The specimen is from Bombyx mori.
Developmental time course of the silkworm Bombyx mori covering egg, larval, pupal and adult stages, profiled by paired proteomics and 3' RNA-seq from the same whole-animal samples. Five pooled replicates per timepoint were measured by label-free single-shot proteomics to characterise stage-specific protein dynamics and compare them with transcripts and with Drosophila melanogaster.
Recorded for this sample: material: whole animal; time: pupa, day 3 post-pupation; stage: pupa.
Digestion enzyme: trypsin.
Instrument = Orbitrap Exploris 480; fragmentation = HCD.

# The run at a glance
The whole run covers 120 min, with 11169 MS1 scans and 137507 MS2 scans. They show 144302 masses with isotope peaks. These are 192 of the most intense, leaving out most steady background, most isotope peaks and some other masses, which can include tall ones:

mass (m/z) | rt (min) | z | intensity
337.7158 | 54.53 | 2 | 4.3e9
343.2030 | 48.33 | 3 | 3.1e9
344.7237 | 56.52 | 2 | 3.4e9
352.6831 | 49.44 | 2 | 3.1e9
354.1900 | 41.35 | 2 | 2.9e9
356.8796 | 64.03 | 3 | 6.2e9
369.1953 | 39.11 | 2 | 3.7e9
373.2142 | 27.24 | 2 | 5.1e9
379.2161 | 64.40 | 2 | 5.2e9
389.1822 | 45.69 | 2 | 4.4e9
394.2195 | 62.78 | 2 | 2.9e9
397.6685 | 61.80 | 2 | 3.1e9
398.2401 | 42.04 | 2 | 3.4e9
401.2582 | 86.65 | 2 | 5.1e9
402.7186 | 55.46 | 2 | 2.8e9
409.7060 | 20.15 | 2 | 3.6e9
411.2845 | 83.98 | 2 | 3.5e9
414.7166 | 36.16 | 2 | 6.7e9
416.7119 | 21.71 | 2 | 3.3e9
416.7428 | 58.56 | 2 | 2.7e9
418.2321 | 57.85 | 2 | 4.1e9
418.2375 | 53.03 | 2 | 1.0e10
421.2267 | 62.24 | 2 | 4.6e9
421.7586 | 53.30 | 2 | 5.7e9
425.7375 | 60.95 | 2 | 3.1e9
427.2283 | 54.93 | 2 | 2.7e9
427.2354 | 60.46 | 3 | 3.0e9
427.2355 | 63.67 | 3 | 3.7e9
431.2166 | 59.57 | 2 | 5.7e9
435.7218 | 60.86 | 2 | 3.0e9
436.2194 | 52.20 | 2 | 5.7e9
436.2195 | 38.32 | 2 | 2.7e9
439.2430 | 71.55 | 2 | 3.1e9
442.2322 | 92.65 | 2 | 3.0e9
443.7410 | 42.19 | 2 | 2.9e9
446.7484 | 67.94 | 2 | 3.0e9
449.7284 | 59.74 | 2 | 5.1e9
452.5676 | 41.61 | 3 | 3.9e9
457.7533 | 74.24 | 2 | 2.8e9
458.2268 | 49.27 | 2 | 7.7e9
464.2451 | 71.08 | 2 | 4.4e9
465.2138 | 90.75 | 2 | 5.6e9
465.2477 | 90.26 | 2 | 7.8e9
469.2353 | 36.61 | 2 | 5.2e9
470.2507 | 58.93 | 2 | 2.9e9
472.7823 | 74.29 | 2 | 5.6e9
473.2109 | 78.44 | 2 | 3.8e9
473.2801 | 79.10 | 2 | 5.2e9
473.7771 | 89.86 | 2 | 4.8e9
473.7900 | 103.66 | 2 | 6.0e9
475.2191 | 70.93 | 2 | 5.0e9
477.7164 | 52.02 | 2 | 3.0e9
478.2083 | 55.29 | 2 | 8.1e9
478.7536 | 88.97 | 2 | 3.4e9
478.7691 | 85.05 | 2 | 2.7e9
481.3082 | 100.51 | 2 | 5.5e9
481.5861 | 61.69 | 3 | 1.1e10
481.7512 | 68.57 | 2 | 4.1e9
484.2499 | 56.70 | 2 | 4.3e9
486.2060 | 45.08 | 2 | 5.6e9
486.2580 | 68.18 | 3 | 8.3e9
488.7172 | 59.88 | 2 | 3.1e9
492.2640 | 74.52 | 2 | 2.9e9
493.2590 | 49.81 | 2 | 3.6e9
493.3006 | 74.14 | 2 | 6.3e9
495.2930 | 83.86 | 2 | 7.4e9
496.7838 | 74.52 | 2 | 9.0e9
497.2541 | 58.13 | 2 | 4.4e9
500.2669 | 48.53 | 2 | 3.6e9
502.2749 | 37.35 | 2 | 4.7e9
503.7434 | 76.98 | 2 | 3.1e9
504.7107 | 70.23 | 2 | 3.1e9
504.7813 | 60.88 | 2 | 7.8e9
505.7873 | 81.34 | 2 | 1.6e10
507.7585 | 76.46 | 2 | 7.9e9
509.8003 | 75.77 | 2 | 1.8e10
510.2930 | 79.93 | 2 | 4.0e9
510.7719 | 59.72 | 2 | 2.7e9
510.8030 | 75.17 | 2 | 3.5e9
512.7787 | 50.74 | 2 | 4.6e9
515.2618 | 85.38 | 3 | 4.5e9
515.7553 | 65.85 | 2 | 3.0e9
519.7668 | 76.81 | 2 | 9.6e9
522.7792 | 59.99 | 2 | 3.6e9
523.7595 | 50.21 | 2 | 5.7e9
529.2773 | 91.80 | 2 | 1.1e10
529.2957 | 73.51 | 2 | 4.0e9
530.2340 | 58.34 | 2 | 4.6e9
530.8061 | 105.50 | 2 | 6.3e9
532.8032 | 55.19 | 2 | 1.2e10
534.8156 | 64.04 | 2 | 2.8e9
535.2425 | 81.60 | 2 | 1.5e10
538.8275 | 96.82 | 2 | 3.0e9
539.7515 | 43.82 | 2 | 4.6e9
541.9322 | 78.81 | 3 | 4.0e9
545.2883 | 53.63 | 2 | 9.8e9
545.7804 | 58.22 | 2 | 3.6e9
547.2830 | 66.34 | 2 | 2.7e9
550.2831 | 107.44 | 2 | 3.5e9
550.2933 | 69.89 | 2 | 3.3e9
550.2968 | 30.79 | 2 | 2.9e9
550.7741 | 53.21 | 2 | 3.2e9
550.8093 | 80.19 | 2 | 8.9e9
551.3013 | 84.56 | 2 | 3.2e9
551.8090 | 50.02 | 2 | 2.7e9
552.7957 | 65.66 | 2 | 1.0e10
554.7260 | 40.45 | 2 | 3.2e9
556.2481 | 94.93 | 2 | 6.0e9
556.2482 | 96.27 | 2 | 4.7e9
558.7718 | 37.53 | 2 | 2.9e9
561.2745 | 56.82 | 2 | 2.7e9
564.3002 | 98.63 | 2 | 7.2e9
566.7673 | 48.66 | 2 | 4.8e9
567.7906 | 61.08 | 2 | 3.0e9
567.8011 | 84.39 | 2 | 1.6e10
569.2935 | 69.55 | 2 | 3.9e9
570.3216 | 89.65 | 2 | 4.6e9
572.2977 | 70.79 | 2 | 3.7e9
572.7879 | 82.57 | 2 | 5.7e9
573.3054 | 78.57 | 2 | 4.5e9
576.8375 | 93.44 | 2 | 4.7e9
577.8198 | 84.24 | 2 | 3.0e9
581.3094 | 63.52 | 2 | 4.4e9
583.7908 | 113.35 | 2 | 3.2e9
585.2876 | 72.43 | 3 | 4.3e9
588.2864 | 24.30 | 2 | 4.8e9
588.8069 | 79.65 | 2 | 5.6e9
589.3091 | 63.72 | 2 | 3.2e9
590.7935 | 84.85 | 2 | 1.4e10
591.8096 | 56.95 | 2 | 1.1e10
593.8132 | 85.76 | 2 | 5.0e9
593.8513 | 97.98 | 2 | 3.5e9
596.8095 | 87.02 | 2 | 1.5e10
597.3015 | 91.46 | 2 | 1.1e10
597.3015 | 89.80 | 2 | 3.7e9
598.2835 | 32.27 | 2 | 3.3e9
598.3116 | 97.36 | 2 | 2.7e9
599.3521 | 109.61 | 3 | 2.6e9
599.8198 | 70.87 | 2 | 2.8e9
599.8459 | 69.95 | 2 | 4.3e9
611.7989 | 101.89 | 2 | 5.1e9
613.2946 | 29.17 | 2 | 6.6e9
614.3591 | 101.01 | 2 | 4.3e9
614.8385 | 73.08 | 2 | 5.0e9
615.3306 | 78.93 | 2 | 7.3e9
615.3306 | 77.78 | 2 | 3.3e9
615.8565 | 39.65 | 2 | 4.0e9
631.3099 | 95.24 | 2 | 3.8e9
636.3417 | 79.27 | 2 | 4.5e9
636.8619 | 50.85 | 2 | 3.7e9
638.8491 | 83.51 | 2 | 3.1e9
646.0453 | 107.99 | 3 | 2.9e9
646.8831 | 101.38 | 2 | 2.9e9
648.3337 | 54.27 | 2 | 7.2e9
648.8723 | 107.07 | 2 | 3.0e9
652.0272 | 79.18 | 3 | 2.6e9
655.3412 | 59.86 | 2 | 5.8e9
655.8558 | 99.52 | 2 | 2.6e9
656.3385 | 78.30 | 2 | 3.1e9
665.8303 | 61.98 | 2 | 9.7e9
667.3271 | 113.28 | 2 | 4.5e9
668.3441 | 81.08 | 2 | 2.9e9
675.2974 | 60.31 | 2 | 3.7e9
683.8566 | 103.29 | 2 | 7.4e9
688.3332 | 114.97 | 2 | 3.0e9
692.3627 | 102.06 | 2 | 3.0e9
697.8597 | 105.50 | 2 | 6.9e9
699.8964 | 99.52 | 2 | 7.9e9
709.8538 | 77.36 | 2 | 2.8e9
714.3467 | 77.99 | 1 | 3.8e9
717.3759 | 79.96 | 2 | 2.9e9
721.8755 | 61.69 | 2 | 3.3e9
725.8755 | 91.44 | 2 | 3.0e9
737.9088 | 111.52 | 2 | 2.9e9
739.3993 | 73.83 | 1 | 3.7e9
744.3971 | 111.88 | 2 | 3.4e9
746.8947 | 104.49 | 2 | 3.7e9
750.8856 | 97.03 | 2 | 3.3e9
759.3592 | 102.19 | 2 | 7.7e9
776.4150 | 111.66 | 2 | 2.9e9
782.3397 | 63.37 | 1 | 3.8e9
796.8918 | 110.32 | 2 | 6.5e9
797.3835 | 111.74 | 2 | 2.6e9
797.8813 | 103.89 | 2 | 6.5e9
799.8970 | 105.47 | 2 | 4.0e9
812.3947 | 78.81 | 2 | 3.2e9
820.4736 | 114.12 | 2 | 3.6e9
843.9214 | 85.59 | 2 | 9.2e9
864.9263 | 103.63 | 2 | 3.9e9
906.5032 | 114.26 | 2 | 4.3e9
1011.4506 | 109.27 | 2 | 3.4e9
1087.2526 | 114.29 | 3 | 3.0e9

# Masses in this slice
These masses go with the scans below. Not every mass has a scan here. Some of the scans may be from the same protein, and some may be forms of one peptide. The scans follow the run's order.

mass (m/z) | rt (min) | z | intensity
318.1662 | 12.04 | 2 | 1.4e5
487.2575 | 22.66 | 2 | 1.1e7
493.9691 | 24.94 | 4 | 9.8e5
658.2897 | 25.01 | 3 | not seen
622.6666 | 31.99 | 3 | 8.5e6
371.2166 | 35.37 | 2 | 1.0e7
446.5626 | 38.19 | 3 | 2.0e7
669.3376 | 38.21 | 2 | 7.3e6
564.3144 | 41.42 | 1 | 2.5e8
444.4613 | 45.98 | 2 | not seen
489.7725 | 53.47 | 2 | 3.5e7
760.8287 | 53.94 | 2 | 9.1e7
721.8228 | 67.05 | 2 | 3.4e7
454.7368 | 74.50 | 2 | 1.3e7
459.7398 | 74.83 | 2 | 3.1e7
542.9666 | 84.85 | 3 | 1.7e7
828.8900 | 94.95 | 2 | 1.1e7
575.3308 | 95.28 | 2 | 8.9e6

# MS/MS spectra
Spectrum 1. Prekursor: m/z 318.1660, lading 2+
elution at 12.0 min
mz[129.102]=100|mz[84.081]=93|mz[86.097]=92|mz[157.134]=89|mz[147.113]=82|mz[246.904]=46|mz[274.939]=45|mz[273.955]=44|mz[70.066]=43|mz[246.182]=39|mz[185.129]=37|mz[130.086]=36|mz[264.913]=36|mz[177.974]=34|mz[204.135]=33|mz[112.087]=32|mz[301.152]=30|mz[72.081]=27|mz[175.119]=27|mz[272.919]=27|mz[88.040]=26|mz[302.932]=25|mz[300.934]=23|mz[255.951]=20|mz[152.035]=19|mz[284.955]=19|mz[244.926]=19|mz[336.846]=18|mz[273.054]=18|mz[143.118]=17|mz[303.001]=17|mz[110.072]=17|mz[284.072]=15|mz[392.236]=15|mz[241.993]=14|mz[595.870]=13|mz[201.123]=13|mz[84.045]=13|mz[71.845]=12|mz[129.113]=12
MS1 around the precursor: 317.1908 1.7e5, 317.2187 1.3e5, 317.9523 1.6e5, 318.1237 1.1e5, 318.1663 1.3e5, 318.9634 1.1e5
Candidate peptides: no confident match

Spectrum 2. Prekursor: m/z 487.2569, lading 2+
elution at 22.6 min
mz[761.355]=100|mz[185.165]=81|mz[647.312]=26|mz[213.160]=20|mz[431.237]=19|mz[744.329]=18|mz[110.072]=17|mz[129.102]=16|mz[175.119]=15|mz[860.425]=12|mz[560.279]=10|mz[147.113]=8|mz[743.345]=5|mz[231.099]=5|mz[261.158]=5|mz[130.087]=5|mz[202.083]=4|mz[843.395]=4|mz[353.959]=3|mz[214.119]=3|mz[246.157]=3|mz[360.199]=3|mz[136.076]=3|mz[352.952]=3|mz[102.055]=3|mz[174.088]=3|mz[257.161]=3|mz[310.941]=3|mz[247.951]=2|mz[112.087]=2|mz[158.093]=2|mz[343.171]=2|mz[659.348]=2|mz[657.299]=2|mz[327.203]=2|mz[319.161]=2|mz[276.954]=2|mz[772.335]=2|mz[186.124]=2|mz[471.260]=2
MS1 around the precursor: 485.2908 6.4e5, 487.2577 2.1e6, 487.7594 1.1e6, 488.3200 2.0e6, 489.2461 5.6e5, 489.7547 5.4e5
Candidate peptides:
#1 LVNSEANAR	secure
Ion assignments: [(175.119, "y1"), (246.157, "y2"), (360.199, "y3"), (431.237, "y4"), (560.279, "y5"), (647.312, "y6"), (761.355, "y7"), (860.425, "y8"), (213.160, "b2"), (327.203, "b3"), (158.093, "y1-NH3"), (343.171, "y3-NH3"), (743.345, "y7-H2O"), (744.329, "y7-NH3"), (843.395, "y8-NH3"), (185.165, "a2"), (174.088, "int(NS-CO)"), (186.124, "int(VN-CO)"), (202.083, "int(NS)"), (214.119, "int(VN)"), (102.055, "Imm-E"), (112.087, "Imm-R-NH3")]

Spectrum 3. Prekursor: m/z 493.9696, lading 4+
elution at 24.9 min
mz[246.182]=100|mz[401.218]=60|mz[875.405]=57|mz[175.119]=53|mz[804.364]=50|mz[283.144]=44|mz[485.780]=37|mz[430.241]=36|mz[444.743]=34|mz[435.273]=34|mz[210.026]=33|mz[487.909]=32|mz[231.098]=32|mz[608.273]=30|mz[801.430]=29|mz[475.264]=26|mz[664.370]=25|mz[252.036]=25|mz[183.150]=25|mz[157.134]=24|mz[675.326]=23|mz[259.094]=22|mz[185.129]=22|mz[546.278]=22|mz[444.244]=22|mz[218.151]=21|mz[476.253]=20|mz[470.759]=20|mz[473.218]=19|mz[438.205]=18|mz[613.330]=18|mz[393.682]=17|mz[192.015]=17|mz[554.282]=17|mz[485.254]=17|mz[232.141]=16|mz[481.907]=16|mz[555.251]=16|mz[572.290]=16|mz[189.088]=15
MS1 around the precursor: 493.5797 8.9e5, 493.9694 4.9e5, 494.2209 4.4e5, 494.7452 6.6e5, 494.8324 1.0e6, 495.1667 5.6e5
Candidate peptides:
#1 FYGDSEKTEETNNHSSK	uncertain
Ion assignments: [(572.290, "y5"), (555.251, "y5-NH3"), (283.144, "a2")]

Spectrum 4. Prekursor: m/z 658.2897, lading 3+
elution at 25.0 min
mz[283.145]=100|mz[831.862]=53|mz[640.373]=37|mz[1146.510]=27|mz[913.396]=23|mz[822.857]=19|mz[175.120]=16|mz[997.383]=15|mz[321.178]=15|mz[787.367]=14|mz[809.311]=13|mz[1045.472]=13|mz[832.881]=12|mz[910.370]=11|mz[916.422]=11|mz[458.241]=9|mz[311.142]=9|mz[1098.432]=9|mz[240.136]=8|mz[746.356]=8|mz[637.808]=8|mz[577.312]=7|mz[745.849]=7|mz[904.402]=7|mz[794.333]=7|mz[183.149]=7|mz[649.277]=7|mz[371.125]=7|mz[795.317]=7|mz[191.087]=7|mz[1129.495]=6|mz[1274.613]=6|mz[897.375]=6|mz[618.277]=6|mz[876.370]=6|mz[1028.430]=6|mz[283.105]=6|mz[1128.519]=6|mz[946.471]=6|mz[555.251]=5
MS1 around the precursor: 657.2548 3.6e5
Candidate peptides:
#1 FYGDSEKTEETNNHSSK	secure
Ion assignments: [(321.178, "y3"), (458.241, "y4"), (787.367, "y7"), (916.422, "y8"), (1045.472, "y9"), (1146.510, "y10"), (1274.613, "y11"), (637.808, "y11++"), (745.849, "y13++"), (831.862, "y15++"), (913.396, "y16++"), (311.142, "b2"), (555.251, "y5-NH3"), (1028.430, "y9-NH3"), (1128.519, "y10-H2O"), (1129.495, "y10-NH3"), (822.857, "y15-H2O++"), (904.402, "y16-H2O++"), (283.145, "a2"), (746.356, "y13++ isotope")]

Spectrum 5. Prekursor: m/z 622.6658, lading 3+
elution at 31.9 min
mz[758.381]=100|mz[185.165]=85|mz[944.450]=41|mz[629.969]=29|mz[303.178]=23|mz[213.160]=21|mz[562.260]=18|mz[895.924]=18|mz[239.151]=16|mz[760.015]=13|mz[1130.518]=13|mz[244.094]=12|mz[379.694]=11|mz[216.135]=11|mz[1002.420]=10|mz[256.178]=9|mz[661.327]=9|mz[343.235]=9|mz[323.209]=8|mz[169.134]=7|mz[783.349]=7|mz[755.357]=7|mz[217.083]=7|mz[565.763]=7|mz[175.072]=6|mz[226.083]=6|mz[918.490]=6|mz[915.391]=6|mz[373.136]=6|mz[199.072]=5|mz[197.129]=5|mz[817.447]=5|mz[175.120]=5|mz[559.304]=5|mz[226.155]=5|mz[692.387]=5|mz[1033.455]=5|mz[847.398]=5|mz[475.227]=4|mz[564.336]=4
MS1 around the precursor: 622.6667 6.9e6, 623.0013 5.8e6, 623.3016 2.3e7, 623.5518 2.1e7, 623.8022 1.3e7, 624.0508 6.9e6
Candidate peptides:
#1 VRPPNQQQTSANTTPVK	probable
Ion assignments: [(343.235, "y3"), (817.447, "y8"), (918.490, "y9"), (256.178, "b2"), (564.336, "b5"), (692.387, "b6"), (661.327, "b12++"), (239.151, "b2-NH3")]
Probable co-eluting peptide: LVSSSEPPKSESEC[Carbamidomethyl]SKPVSGDAGR, 4+, precursor 623.30. Ions: y1 175.120, b2 213.160, y3 303.178, y5 475.227, y6 562.260, y8 758.381

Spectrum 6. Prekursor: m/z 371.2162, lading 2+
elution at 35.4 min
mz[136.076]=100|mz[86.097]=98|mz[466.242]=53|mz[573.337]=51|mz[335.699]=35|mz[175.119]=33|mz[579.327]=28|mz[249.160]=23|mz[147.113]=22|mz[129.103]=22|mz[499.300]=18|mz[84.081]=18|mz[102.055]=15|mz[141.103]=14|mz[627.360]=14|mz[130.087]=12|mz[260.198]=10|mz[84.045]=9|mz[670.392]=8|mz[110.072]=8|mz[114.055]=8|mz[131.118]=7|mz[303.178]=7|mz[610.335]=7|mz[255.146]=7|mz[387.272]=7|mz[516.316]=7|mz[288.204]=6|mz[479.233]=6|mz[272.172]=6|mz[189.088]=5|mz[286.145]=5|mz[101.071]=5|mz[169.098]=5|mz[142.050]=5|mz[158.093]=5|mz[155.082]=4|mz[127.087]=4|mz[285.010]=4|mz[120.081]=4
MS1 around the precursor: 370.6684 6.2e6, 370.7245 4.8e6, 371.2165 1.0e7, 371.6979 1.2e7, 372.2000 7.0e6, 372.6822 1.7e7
Candidate peptides:
#1 APGELVR	probable
Ion assignments: [(175.119, "y1"), (387.272, "y3"), (516.316, "y4"), (573.337, "y5"), (670.392, "y6"), (335.699, "y6++"), (169.098, "b2"), (158.093, "y1-NH3"), (141.103, "a2"), (84.045, "Imm-E-H2O"), (86.097, "Imm-L/I"), (102.055, "Imm-E")]

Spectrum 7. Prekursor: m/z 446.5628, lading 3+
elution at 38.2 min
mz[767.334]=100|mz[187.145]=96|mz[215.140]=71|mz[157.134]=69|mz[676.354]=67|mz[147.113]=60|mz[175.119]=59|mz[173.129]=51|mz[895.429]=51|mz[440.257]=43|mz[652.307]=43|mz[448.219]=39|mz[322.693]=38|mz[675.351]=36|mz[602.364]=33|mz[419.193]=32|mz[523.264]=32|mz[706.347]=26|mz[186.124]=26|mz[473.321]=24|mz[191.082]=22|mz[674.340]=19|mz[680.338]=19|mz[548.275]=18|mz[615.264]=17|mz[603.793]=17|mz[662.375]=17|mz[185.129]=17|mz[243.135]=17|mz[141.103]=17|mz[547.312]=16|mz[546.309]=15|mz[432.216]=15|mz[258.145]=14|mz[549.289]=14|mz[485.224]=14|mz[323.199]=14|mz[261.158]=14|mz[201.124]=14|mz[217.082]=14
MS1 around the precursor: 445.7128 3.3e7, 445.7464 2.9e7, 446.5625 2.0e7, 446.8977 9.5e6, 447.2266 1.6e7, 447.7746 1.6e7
Candidate peptides:
#1 LESLKDEGQYR	secure
Ion assignments: [(175.119, "y1"), (523.264, "y4"), (652.307, "y5"), (767.334, "y6"), (895.429, "y7"), (448.219, "y7++"), (548.275, "y9++"), (243.135, "b2"), (603.793, "y10-H2O++"), (215.140, "a2")]

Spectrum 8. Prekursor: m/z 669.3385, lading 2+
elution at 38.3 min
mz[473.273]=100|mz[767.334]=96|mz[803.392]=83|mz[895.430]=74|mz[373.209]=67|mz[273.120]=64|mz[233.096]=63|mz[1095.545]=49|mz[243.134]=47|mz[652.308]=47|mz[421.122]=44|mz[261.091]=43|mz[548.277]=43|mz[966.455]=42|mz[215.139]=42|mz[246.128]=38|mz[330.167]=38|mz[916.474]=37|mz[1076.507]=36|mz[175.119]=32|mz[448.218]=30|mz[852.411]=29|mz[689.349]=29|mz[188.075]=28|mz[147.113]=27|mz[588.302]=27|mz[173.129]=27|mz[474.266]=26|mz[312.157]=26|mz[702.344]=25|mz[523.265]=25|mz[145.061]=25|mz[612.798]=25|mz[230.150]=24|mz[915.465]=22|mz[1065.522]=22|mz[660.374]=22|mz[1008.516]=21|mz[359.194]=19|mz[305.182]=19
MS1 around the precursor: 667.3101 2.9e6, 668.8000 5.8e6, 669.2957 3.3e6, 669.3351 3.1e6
The same neutral mass as scan 7, in a different charge state and at about the same time. Recurring here: that scan's b2, y1, y4, y5, y6, y7, y7++ and y9++.
Candidate peptides:
#1 LESLKDEGQYR	secure
Ion assignments: [(175.119, "y1"), (523.265, "y4"), (652.308, "y5"), (767.334, "y6"), (895.430, "y7"), (448.218, "y7++"), (1008.516, "y8"), (1095.545, "y9"), (548.277, "y9++"), (612.798, "y10++"), (243.134, "b2"), (330.167, "b3"), (312.157, "b3-H2O"), (215.139, "a2")]
Probable co-eluting peptide: SGQVNYTDPATGK, 2+, precursor 669.32. Ions: b2 145.061, y1 147.113, b3 273.120, y3 305.182, y5 473.273, y6 588.302, y7 689.349, y8 852.411, y9 966.455, y10 1065.522

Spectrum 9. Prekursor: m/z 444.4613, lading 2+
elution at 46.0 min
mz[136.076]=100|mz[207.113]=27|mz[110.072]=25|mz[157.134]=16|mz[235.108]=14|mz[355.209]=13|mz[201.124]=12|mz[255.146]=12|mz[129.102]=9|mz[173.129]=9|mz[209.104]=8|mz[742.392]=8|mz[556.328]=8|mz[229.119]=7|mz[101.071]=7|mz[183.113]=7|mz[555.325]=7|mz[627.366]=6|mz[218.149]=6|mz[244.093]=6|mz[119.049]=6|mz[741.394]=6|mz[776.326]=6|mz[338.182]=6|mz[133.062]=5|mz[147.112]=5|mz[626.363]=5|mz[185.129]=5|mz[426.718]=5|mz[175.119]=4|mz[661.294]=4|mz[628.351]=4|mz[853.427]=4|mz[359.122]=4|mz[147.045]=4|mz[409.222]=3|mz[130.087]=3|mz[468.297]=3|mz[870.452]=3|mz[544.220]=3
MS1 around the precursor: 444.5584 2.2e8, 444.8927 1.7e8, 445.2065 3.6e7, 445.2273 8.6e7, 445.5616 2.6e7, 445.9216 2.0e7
Candidate peptides: no confident match

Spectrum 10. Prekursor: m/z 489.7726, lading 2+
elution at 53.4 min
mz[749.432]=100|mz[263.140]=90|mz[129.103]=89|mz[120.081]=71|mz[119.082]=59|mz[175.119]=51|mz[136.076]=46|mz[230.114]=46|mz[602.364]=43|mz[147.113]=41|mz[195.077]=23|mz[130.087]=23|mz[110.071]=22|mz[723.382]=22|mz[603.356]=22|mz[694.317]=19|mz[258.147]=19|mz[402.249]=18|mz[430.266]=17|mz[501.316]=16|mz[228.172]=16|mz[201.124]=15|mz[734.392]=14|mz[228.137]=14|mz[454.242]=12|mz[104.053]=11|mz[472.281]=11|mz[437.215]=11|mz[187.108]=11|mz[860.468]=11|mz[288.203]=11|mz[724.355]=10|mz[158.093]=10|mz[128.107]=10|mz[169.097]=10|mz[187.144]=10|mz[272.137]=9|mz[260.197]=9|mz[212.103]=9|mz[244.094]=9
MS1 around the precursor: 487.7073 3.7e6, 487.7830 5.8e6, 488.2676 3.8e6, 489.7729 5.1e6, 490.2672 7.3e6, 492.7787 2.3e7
Candidate peptides:
#1 TQFTVINR	secure
Ion assignments: [(175.119, "y1"), (402.249, "y3"), (501.316, "y4"), (602.364, "y5"), (749.432, "y6"), (230.114, "b2"), (158.093, "y1-NH3"), (272.137, "y2-NH3"), (860.468, "y7-NH3"), (212.103, "b2-H2O"), (120.081, "Imm-F")]

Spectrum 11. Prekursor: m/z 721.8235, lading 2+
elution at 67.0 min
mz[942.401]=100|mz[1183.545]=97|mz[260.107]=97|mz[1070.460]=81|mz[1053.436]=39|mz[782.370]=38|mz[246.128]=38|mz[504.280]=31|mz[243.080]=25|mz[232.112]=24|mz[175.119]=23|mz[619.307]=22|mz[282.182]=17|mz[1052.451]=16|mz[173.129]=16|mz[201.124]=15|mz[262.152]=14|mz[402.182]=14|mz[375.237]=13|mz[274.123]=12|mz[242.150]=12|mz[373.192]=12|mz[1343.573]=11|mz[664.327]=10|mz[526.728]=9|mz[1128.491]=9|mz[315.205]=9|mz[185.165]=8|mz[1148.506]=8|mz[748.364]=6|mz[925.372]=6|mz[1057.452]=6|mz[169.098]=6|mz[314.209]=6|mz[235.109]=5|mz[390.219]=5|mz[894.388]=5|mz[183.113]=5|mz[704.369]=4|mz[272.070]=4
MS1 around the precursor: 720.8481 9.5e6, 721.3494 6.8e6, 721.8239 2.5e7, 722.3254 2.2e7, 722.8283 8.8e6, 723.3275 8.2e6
Candidate peptides:
#1 VC[Carbamidomethyl]LQC[Carbamidomethyl]YDELSR	secure
Ion assignments: [(175.119, "y1"), (262.152, "y2"), (375.237, "y3"), (504.280, "y4"), (619.307, "y5"), (782.370, "y6"), (942.401, "y7"), (1070.460, "y8"), (1183.545, "y9"), (1343.573, "y10"), (260.107, "b2"), (373.192, "b3"), (925.372, "y7-NH3"), (1052.451, "y8-H2O"), (1053.436, "y8-NH3"), (526.728, "y8-H2O++"), (232.112, "a2"), (173.129, "int(LS-CO)"), (183.113, "int(LS-H2O)"), (201.124, "int(LS)"), (242.150, "int(LQ)"), (246.128, "int(C[Carbamidomethyl]L-CO)"), (274.123, "int(C[Carbamidomethyl]L)"), (402.182, "int(C[Carbamidomethyl]LQ)")]

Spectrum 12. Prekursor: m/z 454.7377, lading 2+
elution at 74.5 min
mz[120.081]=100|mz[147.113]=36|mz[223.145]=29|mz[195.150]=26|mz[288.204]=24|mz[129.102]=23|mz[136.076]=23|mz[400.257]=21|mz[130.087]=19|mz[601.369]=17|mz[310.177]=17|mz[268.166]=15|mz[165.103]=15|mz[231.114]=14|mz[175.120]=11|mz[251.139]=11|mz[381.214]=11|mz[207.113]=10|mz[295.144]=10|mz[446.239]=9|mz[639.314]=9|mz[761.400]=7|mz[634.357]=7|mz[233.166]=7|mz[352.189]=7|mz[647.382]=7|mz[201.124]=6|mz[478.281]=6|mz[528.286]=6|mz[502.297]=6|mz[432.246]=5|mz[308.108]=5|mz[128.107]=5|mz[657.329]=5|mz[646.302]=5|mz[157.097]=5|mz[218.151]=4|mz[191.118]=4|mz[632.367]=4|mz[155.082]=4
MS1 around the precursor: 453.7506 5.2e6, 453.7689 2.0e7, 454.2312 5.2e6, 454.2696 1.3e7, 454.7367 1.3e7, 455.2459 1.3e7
Candidate peptides:
#1 FC[Carbamidomethyl]VVDLR	secure
Ion assignments: [(175.120, "y1"), (288.204, "y2"), (502.297, "y4"), (601.369, "y5"), (761.400, "y6"), (308.108, "b2"), (120.081, "Imm-F")]

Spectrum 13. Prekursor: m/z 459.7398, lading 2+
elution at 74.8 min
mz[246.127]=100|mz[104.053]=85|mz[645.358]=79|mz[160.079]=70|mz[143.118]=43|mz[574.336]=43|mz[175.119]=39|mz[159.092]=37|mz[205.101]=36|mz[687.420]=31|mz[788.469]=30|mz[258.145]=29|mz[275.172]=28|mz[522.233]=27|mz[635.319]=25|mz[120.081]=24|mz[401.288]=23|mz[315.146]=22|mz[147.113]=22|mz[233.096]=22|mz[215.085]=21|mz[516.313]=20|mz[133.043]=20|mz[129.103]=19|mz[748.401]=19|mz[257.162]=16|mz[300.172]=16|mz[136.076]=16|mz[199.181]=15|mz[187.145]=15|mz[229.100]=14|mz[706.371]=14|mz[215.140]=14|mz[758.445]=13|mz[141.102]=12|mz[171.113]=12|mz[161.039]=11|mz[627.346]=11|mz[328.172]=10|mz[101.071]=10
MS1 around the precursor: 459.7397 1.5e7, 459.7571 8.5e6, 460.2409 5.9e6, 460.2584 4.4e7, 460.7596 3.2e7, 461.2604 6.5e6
Candidate peptides:
#1 C[Carbamidomethyl]IEDLLR	secure
Ion assignments: [(175.119, "y1"), (401.288, "y3"), (516.313, "y4"), (645.358, "y5"), (758.445, "y6"), (627.346, "y5-H2O"), (133.043, "a1"), (246.127, "a2")]

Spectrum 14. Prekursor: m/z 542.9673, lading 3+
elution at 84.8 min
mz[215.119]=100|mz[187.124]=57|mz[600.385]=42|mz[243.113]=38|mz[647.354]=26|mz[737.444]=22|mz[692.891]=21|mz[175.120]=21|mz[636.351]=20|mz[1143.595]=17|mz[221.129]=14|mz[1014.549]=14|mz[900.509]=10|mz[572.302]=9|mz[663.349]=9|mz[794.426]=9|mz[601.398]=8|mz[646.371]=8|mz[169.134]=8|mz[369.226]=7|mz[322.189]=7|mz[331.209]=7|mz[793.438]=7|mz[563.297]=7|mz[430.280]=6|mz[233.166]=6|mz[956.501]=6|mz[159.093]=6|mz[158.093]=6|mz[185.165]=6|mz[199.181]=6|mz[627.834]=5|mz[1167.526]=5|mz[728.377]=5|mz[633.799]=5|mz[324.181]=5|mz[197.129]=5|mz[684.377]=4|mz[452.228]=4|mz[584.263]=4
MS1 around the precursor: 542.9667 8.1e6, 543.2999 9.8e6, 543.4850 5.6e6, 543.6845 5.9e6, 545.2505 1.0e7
Candidate peptides:
#1 NGAIVAIDLNRDSLR	uncertain
Ion assignments: [(175.120, "y1"), (646.371, "y5"), (636.351, "y11++"), (692.891, "y12++"), (243.113, "b3"), (158.093, "y1-NH3"), (627.834, "y11-NH3++"), (684.377, "y12-NH3++")]

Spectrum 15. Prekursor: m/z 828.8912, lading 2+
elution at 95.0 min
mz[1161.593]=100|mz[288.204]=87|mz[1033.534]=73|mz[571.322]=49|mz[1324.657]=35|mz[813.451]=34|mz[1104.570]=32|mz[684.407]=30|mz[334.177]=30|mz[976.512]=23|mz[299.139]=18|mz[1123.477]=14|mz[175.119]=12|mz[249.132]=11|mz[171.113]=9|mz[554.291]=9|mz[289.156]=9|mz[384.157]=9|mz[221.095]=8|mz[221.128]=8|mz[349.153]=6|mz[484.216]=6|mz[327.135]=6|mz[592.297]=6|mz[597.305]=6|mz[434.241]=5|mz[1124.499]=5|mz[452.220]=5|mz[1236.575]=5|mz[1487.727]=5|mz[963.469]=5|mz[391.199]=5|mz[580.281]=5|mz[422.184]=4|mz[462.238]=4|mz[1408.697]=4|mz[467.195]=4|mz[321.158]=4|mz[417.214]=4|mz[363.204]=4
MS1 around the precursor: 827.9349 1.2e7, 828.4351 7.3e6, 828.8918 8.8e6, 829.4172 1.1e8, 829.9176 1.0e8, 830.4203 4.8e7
Candidate peptides:
#1 TFATLC[Carbamidomethyl]ELEAVSC[Carbamidomethyl]R	probable
Ion assignments: [(175.119, "y1"), (422.184, "y3"), (592.297, "y5"), (963.469, "y8"), (1123.477, "y9"), (1236.575, "y10"), (221.128, "a2")]
Probable co-eluting peptide: GLYYGAGYELPADLR, 2+, precursor 829.42. Ions: b2 171.113, y2 288.204, b3 334.177, y5 571.322, y6 684.407, y7 813.451, y8 976.512, y9 1033.534, y10 1104.570, y11 1161.593, y12 1324.657, y13 1487.727

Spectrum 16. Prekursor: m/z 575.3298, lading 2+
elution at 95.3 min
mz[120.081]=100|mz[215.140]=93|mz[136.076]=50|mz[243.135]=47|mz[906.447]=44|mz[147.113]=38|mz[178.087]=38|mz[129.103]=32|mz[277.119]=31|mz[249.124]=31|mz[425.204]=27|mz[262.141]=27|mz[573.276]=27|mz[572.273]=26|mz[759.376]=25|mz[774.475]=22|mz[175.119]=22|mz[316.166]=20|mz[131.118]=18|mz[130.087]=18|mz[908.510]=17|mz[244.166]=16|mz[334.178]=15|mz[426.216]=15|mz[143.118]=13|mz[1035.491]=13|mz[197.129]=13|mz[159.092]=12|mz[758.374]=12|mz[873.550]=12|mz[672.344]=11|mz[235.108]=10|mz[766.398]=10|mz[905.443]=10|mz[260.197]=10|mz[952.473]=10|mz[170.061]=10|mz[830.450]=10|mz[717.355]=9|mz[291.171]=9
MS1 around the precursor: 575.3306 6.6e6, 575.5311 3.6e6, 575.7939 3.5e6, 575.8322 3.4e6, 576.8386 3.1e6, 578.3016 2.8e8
Candidate peptides:
#1 LQDSVFSIIK	probable
Ion assignments: [(147.113, "y1"), (260.197, "y2"), (908.510, "y8"), (129.103, "y1-H2O"), (130.087, "y1-NH3"), (672.344, "b6-H2O"), (759.376, "b7-H2O"), (316.166, "int(SVF-H2O)"), (334.178, "int(SVF)"), (120.081, "Imm-F")]

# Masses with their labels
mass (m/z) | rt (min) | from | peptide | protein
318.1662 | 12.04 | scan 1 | unassigned | -
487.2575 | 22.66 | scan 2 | LVNSEANAR | Pleckstrin homology domain-containing family F member 2 (A0A8R1WHX6)
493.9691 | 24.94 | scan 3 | FYGDSEKTEETNNHSSK (uncertain) | Pleckstrin homology domain-containing family F member 2 (A0A8R1WHX6), if the peptide is right
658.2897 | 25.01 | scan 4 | FYGDSEKTEETNNHSSK | Pleckstrin homology domain-containing family F member 2 (A0A8R1WHX6)
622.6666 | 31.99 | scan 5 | VRPPNQQQTSANTTPVK | Pleckstrin homology domain-containing family F member 2 (A0A8R1WHX6)
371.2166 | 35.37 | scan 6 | APGELVR | Kazal-like domain-containing protein (A0A8R2ALD1)
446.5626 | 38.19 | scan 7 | LESLKDEGQYR | Pleckstrin homology domain-containing family F member 2 (A0A8R1WHX6)
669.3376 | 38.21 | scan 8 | LESLKDEGQYR | Pleckstrin homology domain-containing family F member 2 (A0A8R1WHX6)
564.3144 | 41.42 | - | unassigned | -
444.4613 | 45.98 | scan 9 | unassigned | -
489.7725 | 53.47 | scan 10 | TQFTVINR | Pleckstrin homology domain-containing family F member 2 (A0A8R1WHX6)
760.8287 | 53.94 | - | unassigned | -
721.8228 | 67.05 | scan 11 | VC[Carbamidomethyl]LQC[Carbamidomethyl]YDELSR | Pleckstrin homology domain-containing family F member 2 (A0A8R1WHX6)
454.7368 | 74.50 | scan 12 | FC[Carbamidomethyl]VVDLR | Protein ELYS (A0A8R2AXJ5)
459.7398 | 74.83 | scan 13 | C[Carbamidomethyl]IEDLLR | Pleckstrin homology domain-containing family F member 2 (A0A8R1WHX6)
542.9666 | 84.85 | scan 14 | NGAIVAIDLNRDSLR (only a guess) | Protein ELYS (A0A8R2AXJ5), if the peptide is right
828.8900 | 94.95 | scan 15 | TFATLC[Carbamidomethyl]ELEAVSC[Carbamidomethyl]R | Kazal-like domain-containing protein (A0A8R2ALD1)
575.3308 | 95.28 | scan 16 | LQDSVFSIIK | Protein ELYS (A0A8R2AXJ5)

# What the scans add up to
- Scans 2, 4, 5, 7, 8, 10, 11 and 13: 7 peptides of Pleckstrin homology domain-containing family F member 2 (A0A8R1WHX6). These scans cover residues 5-13, 87-97, 129-135, 164-171, 203-213, 216-232 and 264-280 of its 284 residues. Scan 3 may belong here too.
- Scans 6 and 15: 2 peptides of Kazal-like domain-containing protein (A0A8R2ALD1). These scans cover residues 44-50 and 85-98 of its 111 residues.
- Scans 12 and 16: 2 peptides of Protein ELYS (A0A8R2AXJ5). These scans cover residues 4-13 and 55-61 of its 2449 residues. Scan 14 may belong here too.